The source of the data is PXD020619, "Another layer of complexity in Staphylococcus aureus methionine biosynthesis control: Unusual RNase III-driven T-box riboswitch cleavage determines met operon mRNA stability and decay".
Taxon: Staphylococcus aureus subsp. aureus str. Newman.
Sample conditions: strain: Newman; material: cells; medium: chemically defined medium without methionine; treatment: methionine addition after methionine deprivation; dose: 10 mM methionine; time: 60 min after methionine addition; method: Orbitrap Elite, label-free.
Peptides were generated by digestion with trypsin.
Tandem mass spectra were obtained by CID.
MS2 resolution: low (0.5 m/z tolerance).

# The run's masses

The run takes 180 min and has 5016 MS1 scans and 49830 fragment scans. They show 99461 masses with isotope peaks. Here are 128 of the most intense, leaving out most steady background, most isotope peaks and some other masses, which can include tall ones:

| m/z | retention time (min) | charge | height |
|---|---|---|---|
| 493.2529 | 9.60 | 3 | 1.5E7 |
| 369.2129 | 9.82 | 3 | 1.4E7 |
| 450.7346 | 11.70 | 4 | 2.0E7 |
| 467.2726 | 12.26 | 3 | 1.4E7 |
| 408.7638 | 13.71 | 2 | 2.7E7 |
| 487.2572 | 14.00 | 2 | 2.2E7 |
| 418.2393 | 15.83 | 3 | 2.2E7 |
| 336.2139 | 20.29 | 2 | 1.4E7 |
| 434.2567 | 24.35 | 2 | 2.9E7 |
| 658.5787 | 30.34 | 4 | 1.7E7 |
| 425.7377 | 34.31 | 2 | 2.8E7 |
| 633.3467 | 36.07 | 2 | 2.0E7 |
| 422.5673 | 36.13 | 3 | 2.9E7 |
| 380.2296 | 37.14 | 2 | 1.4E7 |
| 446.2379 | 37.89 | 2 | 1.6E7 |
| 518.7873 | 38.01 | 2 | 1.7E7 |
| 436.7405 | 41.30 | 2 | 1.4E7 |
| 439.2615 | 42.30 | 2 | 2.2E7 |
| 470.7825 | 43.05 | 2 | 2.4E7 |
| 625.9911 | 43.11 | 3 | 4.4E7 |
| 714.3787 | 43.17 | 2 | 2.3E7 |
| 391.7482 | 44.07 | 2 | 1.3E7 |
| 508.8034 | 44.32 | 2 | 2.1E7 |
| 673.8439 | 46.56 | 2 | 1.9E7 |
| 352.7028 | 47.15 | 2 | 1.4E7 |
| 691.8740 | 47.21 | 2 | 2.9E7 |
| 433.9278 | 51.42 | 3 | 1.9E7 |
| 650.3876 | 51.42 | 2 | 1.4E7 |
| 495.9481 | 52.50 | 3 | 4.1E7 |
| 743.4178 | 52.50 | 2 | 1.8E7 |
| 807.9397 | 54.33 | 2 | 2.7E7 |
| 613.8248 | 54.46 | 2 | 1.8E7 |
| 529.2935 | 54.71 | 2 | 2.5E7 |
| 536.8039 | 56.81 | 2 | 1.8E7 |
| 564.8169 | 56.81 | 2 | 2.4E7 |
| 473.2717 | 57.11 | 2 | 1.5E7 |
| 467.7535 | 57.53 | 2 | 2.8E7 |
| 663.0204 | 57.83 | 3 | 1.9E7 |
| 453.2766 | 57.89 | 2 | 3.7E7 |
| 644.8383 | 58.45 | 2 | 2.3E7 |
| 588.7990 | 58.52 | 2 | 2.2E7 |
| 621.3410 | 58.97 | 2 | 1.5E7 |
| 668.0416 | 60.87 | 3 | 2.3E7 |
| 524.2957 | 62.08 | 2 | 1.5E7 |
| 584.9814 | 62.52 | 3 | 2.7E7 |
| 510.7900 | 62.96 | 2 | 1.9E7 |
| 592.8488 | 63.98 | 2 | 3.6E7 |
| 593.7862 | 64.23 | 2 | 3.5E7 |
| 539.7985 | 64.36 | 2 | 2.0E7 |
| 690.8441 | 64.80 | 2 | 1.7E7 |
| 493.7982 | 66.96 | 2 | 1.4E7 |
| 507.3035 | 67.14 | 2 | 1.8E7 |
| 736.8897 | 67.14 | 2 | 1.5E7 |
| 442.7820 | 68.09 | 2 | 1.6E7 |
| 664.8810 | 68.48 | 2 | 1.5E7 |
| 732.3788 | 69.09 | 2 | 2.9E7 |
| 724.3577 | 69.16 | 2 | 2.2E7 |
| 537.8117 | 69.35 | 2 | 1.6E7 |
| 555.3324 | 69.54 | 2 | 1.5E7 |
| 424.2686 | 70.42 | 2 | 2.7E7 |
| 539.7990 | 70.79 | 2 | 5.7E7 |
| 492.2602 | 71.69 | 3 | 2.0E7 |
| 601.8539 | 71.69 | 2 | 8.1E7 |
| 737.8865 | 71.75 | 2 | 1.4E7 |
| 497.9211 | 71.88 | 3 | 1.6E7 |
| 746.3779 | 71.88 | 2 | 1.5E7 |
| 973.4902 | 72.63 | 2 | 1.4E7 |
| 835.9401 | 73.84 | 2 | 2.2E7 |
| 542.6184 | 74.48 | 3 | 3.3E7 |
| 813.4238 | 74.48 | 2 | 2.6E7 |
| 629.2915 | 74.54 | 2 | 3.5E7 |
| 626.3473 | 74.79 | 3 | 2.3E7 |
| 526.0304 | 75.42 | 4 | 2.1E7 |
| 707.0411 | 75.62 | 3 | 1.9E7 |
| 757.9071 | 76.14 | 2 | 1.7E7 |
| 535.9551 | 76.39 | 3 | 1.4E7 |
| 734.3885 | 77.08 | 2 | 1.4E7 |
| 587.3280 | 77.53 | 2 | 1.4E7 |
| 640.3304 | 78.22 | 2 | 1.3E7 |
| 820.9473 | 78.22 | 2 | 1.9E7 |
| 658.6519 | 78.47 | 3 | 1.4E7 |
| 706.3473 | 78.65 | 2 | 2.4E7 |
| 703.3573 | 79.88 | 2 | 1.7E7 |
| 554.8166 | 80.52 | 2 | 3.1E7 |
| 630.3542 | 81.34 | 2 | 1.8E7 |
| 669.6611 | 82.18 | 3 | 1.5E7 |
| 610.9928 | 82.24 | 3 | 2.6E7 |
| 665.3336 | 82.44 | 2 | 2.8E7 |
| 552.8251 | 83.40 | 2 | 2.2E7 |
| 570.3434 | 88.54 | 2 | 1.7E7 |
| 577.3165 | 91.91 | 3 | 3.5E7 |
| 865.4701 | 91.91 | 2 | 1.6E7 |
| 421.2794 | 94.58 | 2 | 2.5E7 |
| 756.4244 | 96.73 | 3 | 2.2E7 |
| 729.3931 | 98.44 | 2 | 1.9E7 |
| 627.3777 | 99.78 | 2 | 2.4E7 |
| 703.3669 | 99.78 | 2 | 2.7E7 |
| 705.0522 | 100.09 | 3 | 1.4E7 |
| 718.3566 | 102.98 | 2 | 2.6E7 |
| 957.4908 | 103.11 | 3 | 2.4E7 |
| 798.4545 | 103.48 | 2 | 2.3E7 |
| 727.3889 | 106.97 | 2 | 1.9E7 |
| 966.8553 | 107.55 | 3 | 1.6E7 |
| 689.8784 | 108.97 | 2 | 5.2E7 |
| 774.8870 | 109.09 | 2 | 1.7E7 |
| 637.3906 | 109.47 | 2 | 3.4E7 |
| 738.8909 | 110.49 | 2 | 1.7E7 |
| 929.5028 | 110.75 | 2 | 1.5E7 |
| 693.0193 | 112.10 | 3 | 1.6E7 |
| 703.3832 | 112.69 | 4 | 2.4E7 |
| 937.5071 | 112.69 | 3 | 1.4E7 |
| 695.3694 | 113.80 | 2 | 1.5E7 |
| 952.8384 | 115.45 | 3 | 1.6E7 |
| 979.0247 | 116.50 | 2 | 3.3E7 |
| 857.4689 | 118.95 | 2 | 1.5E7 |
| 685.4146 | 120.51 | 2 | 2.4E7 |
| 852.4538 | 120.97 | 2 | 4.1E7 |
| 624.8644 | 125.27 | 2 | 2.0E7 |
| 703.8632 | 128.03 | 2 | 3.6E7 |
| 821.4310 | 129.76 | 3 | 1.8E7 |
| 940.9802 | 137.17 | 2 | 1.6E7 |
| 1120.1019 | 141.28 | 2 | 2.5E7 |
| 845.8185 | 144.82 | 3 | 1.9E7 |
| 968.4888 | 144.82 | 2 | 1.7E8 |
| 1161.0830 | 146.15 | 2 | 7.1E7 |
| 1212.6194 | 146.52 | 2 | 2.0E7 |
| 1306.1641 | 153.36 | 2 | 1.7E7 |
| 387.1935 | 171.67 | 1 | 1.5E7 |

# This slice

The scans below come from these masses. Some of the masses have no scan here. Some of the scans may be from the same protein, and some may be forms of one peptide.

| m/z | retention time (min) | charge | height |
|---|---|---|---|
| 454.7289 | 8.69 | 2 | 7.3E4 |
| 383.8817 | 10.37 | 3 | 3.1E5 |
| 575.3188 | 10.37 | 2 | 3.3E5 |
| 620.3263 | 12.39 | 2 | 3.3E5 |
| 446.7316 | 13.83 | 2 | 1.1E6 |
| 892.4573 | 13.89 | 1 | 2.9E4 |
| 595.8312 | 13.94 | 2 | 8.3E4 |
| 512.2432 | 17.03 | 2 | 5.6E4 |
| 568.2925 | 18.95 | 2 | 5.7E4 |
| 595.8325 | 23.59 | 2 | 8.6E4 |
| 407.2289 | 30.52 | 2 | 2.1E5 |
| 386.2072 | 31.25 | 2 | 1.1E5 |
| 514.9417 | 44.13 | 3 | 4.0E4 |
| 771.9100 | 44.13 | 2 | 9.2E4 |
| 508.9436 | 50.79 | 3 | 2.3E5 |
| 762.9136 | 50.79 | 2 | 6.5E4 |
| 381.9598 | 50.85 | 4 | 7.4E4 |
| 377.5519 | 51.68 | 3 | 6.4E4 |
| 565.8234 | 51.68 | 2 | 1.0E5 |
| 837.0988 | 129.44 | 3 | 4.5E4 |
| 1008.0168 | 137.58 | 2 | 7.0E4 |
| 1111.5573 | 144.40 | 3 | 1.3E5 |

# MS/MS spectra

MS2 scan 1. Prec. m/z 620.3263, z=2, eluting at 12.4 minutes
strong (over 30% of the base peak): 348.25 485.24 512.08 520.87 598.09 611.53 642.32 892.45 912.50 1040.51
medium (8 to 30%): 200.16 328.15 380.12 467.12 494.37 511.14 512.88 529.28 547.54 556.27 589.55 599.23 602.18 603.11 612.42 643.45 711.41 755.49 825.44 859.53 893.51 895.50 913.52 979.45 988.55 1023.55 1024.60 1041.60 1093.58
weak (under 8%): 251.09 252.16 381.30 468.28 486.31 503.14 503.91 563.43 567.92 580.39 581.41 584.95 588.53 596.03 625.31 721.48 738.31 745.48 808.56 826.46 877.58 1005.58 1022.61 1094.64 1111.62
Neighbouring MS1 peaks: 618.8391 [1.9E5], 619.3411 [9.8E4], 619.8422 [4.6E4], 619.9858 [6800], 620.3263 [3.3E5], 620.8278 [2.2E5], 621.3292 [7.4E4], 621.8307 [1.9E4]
What each peak is: precursor-H2O++ 611.53, y9+ 1040.51, y4+ 485.24, y8+ 912.50, b6+ 642.32, b8+ 892.45, y3+ 348.25, y9++ 520.87, y10++ 556.27, y9-NH3+ 1023.55, y8+ iso1 913.52, y9+ iso1 1041.60, y6+ 711.41, y7+ 825.44, b7+ 755.49, b2+ 200.16, b9+ 979.45, b3+ 328.15, b8+ iso1 893.51, b6+ iso1 643.45, b10+ or y10-H2O+ 1093.58, y9-NH3+ iso1 1024.60, b5+ 529.28, b5-H2O+ 511.14, y8-NH3+ 895.50, y10+ 1111.62, y7+ iso1 826.46, y9-H2O+ 1022.61, b7-NH3+ 738.31, y4+ iso1 486.31, y5-H2O+ 580.39, b6-NH3+ 625.31, y7-NH3+ 808.56
First choice: [Carbamidomethyl]-AAQSNLIHSNK (prob. 0.85); else other (prob. 0.15)

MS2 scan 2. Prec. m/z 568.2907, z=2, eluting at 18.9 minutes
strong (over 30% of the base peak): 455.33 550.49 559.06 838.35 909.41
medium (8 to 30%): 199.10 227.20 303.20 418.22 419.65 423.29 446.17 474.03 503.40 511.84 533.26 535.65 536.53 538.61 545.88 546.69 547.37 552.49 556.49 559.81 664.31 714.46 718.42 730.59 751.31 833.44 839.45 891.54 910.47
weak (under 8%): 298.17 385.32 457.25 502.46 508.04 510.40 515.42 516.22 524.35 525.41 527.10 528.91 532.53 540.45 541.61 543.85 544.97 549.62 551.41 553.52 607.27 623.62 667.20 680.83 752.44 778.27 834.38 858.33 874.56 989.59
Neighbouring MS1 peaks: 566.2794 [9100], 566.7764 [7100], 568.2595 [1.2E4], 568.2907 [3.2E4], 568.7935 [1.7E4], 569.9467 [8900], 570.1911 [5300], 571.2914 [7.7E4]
What each peak is: y8+ 909.41, y8++ 455.33, precursor-H2O++ 559.06, y7+ 838.35, y6+ 751.31, a2+ 199.10, y8+ iso1 910.47, b2+ 227.20, y9++ 511.84, y2+ 303.20, y3+ 418.22, b8+ 833.44, y5+ 664.31, y4+ 533.26, y7++ 419.65, b7+ 718.42, y7+ iso1 839.45, b8+ iso1 834.38, y6+ iso1 752.44, b9+ 989.59, b4+ 385.32, b3+ 298.17
First choice: LIASSMDDRK (prob. 0.99)

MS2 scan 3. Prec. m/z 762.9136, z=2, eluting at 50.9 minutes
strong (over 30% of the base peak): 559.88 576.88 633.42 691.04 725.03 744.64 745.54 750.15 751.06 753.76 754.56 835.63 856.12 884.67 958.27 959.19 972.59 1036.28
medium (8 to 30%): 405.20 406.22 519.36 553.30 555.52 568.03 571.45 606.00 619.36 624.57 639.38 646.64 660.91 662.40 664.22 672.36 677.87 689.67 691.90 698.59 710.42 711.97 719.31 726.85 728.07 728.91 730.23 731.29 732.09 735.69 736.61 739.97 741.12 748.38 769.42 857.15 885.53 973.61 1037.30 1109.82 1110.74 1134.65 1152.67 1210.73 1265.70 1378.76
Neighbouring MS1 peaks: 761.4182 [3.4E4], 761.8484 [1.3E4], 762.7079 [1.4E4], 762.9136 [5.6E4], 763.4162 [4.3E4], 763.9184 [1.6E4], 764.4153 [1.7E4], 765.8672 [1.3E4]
What each peak is: b10++ 576.88, precursor-H2O++ 753.76, b11++ 633.42, y8+ 972.59, y7+ 835.63, y11++ or a6+ 662.40, y9+ 1109.82, y6+ 748.38, b11+ 1265.70, y10++ 606.00, y8+ iso1 973.61, b6-H2O+ 672.36, y9++ 555.52, y9+ iso1 1110.74, b12+ 1378.76, y10+ 1210.73, b10+ 1152.67, b10-H2O+ 1134.65, b5+ 553.30
First choice: NSLTHHSFVEIIK (prob. 0.99)

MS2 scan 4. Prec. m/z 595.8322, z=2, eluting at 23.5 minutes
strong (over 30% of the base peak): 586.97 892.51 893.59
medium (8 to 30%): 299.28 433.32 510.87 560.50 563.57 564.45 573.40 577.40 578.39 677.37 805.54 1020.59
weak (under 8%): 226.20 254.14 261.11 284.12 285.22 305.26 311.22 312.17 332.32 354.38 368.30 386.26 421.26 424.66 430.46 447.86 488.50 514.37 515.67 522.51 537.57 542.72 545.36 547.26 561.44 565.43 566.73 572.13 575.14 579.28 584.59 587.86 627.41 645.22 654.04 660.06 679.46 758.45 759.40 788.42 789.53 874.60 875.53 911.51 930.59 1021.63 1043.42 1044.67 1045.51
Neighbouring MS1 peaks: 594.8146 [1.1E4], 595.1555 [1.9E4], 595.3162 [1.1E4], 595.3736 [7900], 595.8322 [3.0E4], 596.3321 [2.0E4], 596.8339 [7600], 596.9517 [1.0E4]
What each peak is: y8+ 892.51, precursor-H2O++ 586.97, y8+ iso1 893.59, y9++ 510.87, b2+ 299.28, y5+ 564.45, y9+ 1020.59, y4+ 433.32, y6+ 677.37, y7+ 805.54, y8-H2O+ 874.60, b6+ 758.45, b3+ 386.26, b9+ 1044.67, y7-NH3+ 788.42, b3-H2O+ 368.30, y3+ 332.32, b8+ 930.59, b5+ 627.41, b4+ 514.37, y5+ iso1 565.43, y9+ iso1 1021.63
First choice: [Carbamidomethyl]-IKSQLMTANK (prob. 0.75); else other (prob. 0.25)

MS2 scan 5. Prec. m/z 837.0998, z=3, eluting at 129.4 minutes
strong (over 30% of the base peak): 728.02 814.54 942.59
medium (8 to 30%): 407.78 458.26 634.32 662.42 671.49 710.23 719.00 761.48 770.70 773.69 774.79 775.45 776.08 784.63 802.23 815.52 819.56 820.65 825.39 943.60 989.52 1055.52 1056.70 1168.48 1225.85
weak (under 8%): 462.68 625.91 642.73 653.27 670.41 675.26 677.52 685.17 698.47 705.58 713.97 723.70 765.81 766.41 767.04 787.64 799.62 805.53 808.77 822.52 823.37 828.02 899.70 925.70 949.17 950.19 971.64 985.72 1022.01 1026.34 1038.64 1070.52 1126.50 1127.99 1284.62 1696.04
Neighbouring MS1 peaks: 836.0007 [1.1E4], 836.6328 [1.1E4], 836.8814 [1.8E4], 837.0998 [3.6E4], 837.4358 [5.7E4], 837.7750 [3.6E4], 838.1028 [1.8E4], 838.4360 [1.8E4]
What each peak is: y7+ 814.54, y8+ 942.59, b13++ 728.02, b14++ 784.63, y7+ iso1 815.52, b13-H2O++ 719.00, y9+ 1055.52, b14-H2O++ 775.45, y8+ iso1 943.60, b21++ or y10+ 1168.48, y11+ 1225.85, y20+++ 761.48, y7++ 407.78, y9+ iso1 1056.70, y4+ 458.26, b12++ 671.49, b12-H2O++ 662.42, b11++ 642.73, b9+ 1070.52, y15++ 828.02, b11+ 1284.62, b15+ 1696.04, y9-NH3+ 1038.64
First choice: DIHESIC[Carbamidomethyl]QSTLGLLQPQMGLLR (prob. 0.90)

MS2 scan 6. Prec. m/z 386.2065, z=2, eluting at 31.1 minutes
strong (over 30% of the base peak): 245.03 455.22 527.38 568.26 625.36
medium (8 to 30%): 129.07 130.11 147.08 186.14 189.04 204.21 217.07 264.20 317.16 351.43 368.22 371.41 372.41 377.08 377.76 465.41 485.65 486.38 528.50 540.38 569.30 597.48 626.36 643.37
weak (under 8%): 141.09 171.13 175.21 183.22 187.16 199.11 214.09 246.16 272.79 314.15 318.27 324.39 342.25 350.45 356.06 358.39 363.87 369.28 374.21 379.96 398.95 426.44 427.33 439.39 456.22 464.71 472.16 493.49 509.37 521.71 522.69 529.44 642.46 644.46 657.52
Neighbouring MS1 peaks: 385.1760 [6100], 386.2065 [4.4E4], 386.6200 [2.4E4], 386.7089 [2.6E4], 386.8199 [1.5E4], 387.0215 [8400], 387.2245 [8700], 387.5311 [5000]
What each peak is: y5+ 527.38, b5+ 568.26, b2+ 245.03, b6+ 625.36, b4+ 455.22, y2+ 204.21, y1-H2O+ 129.07, a2+ 217.07, precursor-H2O++ 377.08, y3+ 317.16, y5++ 264.20, y5+ iso1 528.50, y2-H2O+ 186.14, b5+ iso1 569.30, y1+ 147.08, b6+ iso1 626.36, b3+ 342.25, a3+ 314.15, b4+ iso1 456.22, y5-H2O+ 509.37
First choice: M[Oxidation]D[Dehydrated]PILGK (prob. 0.90)

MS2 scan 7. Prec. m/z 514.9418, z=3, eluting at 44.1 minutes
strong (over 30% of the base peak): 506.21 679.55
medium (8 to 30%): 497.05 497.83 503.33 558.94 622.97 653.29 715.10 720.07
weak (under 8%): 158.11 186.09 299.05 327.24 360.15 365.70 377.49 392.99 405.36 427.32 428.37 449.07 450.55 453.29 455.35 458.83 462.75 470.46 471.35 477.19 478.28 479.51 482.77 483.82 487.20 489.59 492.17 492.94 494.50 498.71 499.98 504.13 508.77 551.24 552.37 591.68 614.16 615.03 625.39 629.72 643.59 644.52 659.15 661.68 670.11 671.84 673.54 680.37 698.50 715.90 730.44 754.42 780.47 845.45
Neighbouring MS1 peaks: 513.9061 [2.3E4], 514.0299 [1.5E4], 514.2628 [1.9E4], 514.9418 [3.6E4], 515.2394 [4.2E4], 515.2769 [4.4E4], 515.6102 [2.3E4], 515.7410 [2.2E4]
What each peak is: y12++ 679.55, y11++ 622.97, y4+ 503.33, y13++ 715.10, y10++ 558.94, b3+ 299.05, b2+ 186.09, y8++ 458.83
First choice: NALQAEDKGIDQLK (prob. 0.99)

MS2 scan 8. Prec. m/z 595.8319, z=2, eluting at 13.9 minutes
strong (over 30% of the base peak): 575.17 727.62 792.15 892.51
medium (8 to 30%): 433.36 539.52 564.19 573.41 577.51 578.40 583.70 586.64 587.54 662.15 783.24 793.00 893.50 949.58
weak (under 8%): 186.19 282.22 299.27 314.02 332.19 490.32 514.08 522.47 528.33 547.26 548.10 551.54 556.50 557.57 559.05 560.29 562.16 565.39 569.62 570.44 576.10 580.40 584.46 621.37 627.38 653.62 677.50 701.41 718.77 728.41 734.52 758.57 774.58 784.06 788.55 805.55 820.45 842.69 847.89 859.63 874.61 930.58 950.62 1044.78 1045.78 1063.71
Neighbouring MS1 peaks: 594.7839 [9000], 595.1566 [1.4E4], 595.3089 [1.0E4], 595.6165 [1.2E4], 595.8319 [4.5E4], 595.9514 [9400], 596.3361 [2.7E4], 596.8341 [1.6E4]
What each peak is: y8+ 892.51, y9++ 539.52, precursor-H2O++ 586.64, y8+ iso1 893.50, y5+ 564.19, y4+ 433.36, b2-NH3+ 282.22, b6+ 758.57, y8-H2O+ 874.61, y7+ 805.55, y5-NH3+ 547.26, y6+ 677.50, b2+ 299.27, b7+ 859.63, b9+ 1044.78, b8+ 930.58, y3+ 332.19, b5+ 627.38
First choice: IK[Carbamidomethyl]SQLMTANK (prob. 0.60); else [Carbamidomethyl]-IKSQLMTANK (prob. 0.15); else other (prob. 0.25)
The site of the modification is ambiguous.

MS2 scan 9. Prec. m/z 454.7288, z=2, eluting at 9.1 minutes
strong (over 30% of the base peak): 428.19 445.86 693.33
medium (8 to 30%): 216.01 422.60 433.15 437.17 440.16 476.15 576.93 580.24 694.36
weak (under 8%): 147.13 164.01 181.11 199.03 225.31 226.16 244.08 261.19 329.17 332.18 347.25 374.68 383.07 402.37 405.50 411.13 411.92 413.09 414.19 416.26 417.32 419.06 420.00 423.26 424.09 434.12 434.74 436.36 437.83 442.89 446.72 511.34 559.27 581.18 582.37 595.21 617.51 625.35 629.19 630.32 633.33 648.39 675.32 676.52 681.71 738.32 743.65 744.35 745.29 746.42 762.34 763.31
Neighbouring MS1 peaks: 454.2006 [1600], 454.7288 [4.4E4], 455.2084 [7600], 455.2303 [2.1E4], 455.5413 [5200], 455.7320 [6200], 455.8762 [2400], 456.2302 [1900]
What each peak is: y6+ 693.33, precursor-H2O++ 445.86, y5+ 580.24, b2+ 216.01, y6+ iso1 694.36, y4+ 433.15, b4+ 476.15, b7+ 762.34, b3+ 329.17, y2+ 261.19, b6+ 648.39, y6-H2O+ 675.32, b2-NH3+ 199.03, b5-H2O+ 559.27, b6-H2O+ 630.32, b7-NH3+ 745.29, y5+ iso1 581.18, y6++ 347.25, y4+ iso1 434.12, y3+ 332.18, y7++ 411.13, b7-NH3+ iso1 746.42, y6-H2O+ iso1 676.52
First choice: SQLM[Oxidation]TANK (prob. 0.99)

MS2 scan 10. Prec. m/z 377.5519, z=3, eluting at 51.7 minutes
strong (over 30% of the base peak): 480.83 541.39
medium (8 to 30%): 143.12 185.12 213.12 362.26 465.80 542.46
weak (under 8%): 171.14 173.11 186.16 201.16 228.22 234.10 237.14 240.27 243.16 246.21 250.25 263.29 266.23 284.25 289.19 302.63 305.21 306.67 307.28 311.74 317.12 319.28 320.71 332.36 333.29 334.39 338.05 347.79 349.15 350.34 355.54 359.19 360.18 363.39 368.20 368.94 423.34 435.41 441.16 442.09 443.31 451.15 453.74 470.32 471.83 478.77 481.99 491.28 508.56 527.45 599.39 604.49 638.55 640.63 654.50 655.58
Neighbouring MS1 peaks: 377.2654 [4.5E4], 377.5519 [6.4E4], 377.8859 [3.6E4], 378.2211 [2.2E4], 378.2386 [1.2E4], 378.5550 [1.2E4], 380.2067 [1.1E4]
What each peak is: y9++ 480.83, y4+ 362.26, a2+ 143.12, y5+ 491.28, b2+ 171.14, b5+ 527.45, b6++ 320.71, y8++ 423.34, y4+ iso1 363.39, y6++ 302.63, y5++ 246.21
First choice: GIDKIIEGASK (prob. 0.99)

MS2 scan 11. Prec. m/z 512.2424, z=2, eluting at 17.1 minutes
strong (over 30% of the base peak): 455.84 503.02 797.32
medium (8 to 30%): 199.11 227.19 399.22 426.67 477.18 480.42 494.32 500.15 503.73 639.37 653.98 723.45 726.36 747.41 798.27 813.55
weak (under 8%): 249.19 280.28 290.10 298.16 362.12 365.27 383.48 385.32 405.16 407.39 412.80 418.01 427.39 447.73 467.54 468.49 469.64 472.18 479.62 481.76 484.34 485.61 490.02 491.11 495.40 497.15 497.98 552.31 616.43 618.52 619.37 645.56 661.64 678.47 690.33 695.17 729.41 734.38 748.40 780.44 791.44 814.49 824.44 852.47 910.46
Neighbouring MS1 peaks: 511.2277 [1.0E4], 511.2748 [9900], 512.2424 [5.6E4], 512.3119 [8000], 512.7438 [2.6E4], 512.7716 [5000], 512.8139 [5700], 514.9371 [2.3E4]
Relative to scan 2, the neutral mass is about 112.10 Da lighter. The peaks in common include that scan's b2+, b3+ and b4+. Moved by the same mass, divided by the ion's charge: scan 2's y5+ to 552.31 (y4+ here), y6+ to 639.37 (y5+ here), y7+ to 726.36 (y6+ here), y8+ to 797.32 (y7+ here), y8++ to 399.22 (y7++ here).
What each peak is: y7+ 797.32, precursor-H2O++ 503.02, y8++ 455.84, a2+ 199.11, y6+ 726.36, b2+ 227.19, y7++ 399.22, y5+ 639.37, y7+ iso1 798.27, y2+ 290.10, b7+ 734.38, y8+ 910.46, b3+ 298.16, b5+ 472.18, y3+ 405.16, y4+ 552.31, b4+ 385.32, b3-H2O+ 280.28
First choice: LIASSM[Oxidation]DDR (prob. 0.99)

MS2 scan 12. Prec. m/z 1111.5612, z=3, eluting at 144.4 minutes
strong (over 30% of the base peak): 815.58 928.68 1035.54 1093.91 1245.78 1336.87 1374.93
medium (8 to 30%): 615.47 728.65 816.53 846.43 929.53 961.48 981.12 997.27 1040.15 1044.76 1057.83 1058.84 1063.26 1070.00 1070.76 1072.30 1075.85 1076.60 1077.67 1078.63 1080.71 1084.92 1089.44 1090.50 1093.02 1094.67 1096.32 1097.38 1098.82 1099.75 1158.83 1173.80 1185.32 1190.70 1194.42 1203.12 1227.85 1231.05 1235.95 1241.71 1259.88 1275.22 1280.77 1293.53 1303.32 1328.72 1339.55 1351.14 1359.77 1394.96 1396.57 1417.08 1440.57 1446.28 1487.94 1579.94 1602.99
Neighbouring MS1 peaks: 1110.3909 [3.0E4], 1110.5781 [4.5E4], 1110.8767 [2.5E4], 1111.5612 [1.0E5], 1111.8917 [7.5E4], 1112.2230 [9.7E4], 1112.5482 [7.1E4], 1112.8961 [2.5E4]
What each peak is: y7+ 815.58, y8+ 928.68, y24++ 1336.87, y11+ 1245.78, y12+ 1374.93, y28+++ or b19-H2O++ 1035.54, y9+ 1057.83, y19++ 1072.30, b19++ 1044.76, y14+ 1602.99, y21++ 1185.32, b22++ 1203.12, y6+ 728.65, b24++ 1303.32, b10+ 1077.67, b23++ 1259.88, y5+ 615.47, b11+ 1190.70, y10+ 1158.83, b25++ 1359.77, b29++ 1579.94, y23++ 1293.53, b8-NH3+ 846.43, y22++ 1235.95, y13+ 1487.94, b10+ iso1 1078.63, y7+ iso1 816.53, b26++ 1417.08, y8+ iso1 929.53, y11-H2O+ 1227.85
First choice: NDGM[Oxidation]NISDTLIKDSPLDIESTEISINNLVR (prob. 0.99)

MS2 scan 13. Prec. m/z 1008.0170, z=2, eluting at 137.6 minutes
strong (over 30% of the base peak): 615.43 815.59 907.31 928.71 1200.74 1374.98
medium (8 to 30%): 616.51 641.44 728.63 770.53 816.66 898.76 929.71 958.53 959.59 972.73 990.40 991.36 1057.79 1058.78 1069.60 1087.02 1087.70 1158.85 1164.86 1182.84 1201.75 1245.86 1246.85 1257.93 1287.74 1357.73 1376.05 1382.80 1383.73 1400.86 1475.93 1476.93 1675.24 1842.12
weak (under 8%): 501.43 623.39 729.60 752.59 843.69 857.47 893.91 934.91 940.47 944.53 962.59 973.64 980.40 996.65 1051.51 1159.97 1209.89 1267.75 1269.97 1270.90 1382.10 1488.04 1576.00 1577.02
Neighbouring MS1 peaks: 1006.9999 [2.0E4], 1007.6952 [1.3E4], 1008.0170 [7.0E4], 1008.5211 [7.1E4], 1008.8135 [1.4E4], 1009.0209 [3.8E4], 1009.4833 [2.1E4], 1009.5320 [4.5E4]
Relative to scan 12, this peptide measures about 1317.64 Da lighter. Shared peaks include scan 12's y6+, y7+, y8+, y9+, y10+, y11+, y12+ and y13+.
What each peak is: y7+ 815.59, y16++ 907.31, y12+ 1374.98, b11+ 1200.74, y5+ 615.43, y8+ 928.71, y11+ 1245.86, y9+ 1057.79, y7+ iso1 816.66, y6+ 728.63, y11+ iso1 1246.85, y12+ iso1 1376.05, b11+ iso1 1201.75, b7+ 770.53, b10-H2O+ 1069.60, b10+ 1087.70, y10+ 1158.85, y8+ iso1 929.71, y9+ iso1 1058.78, b6+ 641.44, b13-H2O+ 1382.80, b9+ 958.53, b12+ 1287.74, y5+ iso1 616.51, b13-H2O+ iso1 1383.73, b13+ 1400.86, y4+ 501.43, b9-H2O+ 940.47, y10+ iso1 1159.97, y13+ 1488.04, b7-H2O+ 752.59, y6+ iso1 729.60, b8+ 857.47, b6-H2O+ 623.39
First choice: DSPLDIESTEISINNLVR (prob. 0.99)

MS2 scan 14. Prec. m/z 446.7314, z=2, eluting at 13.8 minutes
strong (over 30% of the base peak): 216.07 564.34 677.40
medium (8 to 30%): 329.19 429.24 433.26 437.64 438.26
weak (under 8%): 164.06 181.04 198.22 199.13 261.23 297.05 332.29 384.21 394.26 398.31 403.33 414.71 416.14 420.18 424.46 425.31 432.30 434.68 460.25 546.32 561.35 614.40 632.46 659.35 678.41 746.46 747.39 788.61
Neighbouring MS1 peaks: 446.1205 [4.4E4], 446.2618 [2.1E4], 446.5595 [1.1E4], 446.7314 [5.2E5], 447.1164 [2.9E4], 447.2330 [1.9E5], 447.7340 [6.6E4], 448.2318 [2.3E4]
Compared with scan 9, the neutral mass is about 15.99 Da lighter. Shared peaks include that scan's b2+, b3+, y2+, y3+ and y4+. Moved by the same mass: scan 9's b4+ to 460.25, b6+ to 632.46, y5+ to 564.34, y6+ to 677.40.
What each peak is: y6+ 677.40, y5+ 564.34, b2+ 216.07, b3+ 329.19, precursor-H2O++ 437.64, y4+ 433.26, b6+ 632.46, y6+ iso1 678.41, b2-NH3+ 199.13, b5+ 561.35, y3+ 332.29, b4+ 460.25, y6-H2O+ 659.35, y2+ 261.23
First choice: SQLMTANK (prob. 0.99)

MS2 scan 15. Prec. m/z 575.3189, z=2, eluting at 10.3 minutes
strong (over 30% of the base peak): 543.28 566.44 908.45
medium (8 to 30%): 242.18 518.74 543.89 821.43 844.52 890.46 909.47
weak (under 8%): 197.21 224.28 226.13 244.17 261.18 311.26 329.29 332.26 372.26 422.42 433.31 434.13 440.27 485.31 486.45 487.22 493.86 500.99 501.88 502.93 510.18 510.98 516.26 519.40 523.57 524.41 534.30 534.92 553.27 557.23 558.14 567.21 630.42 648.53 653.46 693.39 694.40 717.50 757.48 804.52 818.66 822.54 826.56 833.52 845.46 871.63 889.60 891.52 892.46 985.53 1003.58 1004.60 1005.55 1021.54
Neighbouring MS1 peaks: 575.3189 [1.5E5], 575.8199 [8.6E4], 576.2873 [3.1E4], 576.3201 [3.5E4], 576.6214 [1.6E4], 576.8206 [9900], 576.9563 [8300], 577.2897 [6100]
Against scan 9, the neutral mass is about 241.18 Da heavier. The peaks in common include that scan's y2+, y3+, y4+ and y6+. Moved by the same mass: that scan's b4+ to 717.50 (b6+ here), b6+ to 889.60 (b8+ here), b7+ to 1003.58 (b9+ here), y5+ to 821.43 (y7+ here).
What each peak is: y8+ 908.45, precursor-H2O++ 566.44, y8+ iso1 909.47, y9++ 518.74, b2+ 242.18, y8-H2O+ 890.46, y7+ 821.43, y6+ 693.39, b9+ 1003.58, b8+ 889.60, y4+ 433.31, y2+ 261.18, b3+ 329.29, b6+ 717.50, y6+ iso1 694.40, y7+ iso1 822.54, y3+ 332.26, b3-H2O+ 311.26, y2-NH3+ 244.17, y7-NH3+ 804.52, y4+ iso1 434.13
First choice: IKSQLM[Oxidation]TANK (prob. 0.99)

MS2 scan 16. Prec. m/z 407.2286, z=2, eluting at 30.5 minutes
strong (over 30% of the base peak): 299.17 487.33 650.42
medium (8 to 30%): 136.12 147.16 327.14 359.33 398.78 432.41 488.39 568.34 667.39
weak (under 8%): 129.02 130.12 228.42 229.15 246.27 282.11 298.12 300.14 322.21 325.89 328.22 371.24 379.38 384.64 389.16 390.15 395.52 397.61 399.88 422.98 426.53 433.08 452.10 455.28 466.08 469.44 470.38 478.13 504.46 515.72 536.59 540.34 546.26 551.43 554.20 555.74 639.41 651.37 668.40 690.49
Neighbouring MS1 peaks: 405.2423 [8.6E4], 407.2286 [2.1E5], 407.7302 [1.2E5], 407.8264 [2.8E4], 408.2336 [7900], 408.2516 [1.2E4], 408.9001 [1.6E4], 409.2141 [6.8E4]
What each peak is: nothing assigned
First choice: unassigned

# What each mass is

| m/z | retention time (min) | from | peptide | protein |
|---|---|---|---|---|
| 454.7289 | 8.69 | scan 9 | SQLM[Oxidation]TANK | rpsT |
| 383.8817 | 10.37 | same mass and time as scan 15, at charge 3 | IKSQLM[Oxidation]TANK | rpsT |
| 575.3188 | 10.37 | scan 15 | IKSQLM[Oxidation]TANK | rpsT |
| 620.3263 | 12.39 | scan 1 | [Carbamidomethyl]-AAQSNLIHSNK | rpsT |
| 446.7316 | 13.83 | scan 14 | SQLMTANK | rpsT |
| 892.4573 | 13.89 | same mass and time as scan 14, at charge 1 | SQLMTANK | rpsT |
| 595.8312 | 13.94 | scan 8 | IK[Carbamidomethyl]SQLMTANK (uncertain) | rpsT, if the peptide is right |
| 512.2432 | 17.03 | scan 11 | LIASSM[Oxidation]DDR | DUF4393 domain-containing protein (A0A0H3KFS4) |
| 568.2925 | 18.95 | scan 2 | LIASSMDDRK | DUF4393 domain-containing protein (A0A0H3KFS4) |
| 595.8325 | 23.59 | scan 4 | [Carbamidomethyl]-IKSQLMTANK (uncertain) | rpsT, if the peptide is right |
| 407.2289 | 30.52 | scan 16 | not assigned | - |
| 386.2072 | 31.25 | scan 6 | M[Oxidation]D[Dehydrated]PILGK | DUF4393 domain-containing protein (A0A0H3KFS4) |
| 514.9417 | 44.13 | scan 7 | NALQAEDKGIDQLK | Dynamin N-terminal domain-containing protein (A0A0H3KGG7) |
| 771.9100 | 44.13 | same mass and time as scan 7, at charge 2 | NALQAEDKGIDQLK | Dynamin N-terminal domain-containing protein (A0A0H3KGG7) |
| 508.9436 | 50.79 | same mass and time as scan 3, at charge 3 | NSLTHHSFVEIIK | DUF4393 domain-containing protein (A0A0H3KFS4) |
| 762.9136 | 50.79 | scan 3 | NSLTHHSFVEIIK | DUF4393 domain-containing protein (A0A0H3KFS4) |
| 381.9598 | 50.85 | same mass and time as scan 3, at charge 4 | NSLTHHSFVEIIK | DUF4393 domain-containing protein (A0A0H3KFS4) |
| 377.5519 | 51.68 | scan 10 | GIDKIIEGASK | DUF4393 domain-containing protein (A0A0H3KFS4) |
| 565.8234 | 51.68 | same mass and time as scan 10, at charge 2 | GIDKIIEGASK | DUF4393 domain-containing protein (A0A0H3KFS4) |
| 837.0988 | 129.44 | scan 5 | DIHESIC[Carbamidomethyl]QSTLGLLQPQMGLLR | Dynamin N-terminal domain-containing protein (A0A0H3KGG7) |
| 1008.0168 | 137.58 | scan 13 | DSPLDIESTEISINNLVR | DUF4393 domain-containing protein (A0A0H3KFS4) |
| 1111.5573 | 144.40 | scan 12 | NDGM[Oxidation]NISDTLIKDSPLDIESTEISINNLVR | DUF4393 domain-containing protein (A0A0H3KFS4) |

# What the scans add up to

- Scans 1, 9, 14 and 15: 3 peptides of Small ribosomal subunit protein bS20 (rpsT, A6QHC8). These scans cover residues 60-70 and 74-83 of its 83 residues. Scans 4 and 8 may belong here too.
- Scans 2, 3, 6, 10, 11, 12 and 13: 7 peptides of DUF4393 domain-containing protein (NWMN_0274, A0A0H3KFS4). These scans cover residues 1-18, 100-122 and 154-183 of its 285 residues.
- Scans 5 and 7: 2 peptides of Dynamin N-terminal domain-containing protein (NWMN_1351, A0A0H3KGG7). These scans cover residues 846-859 and 1068-1089 of its 1146 residues.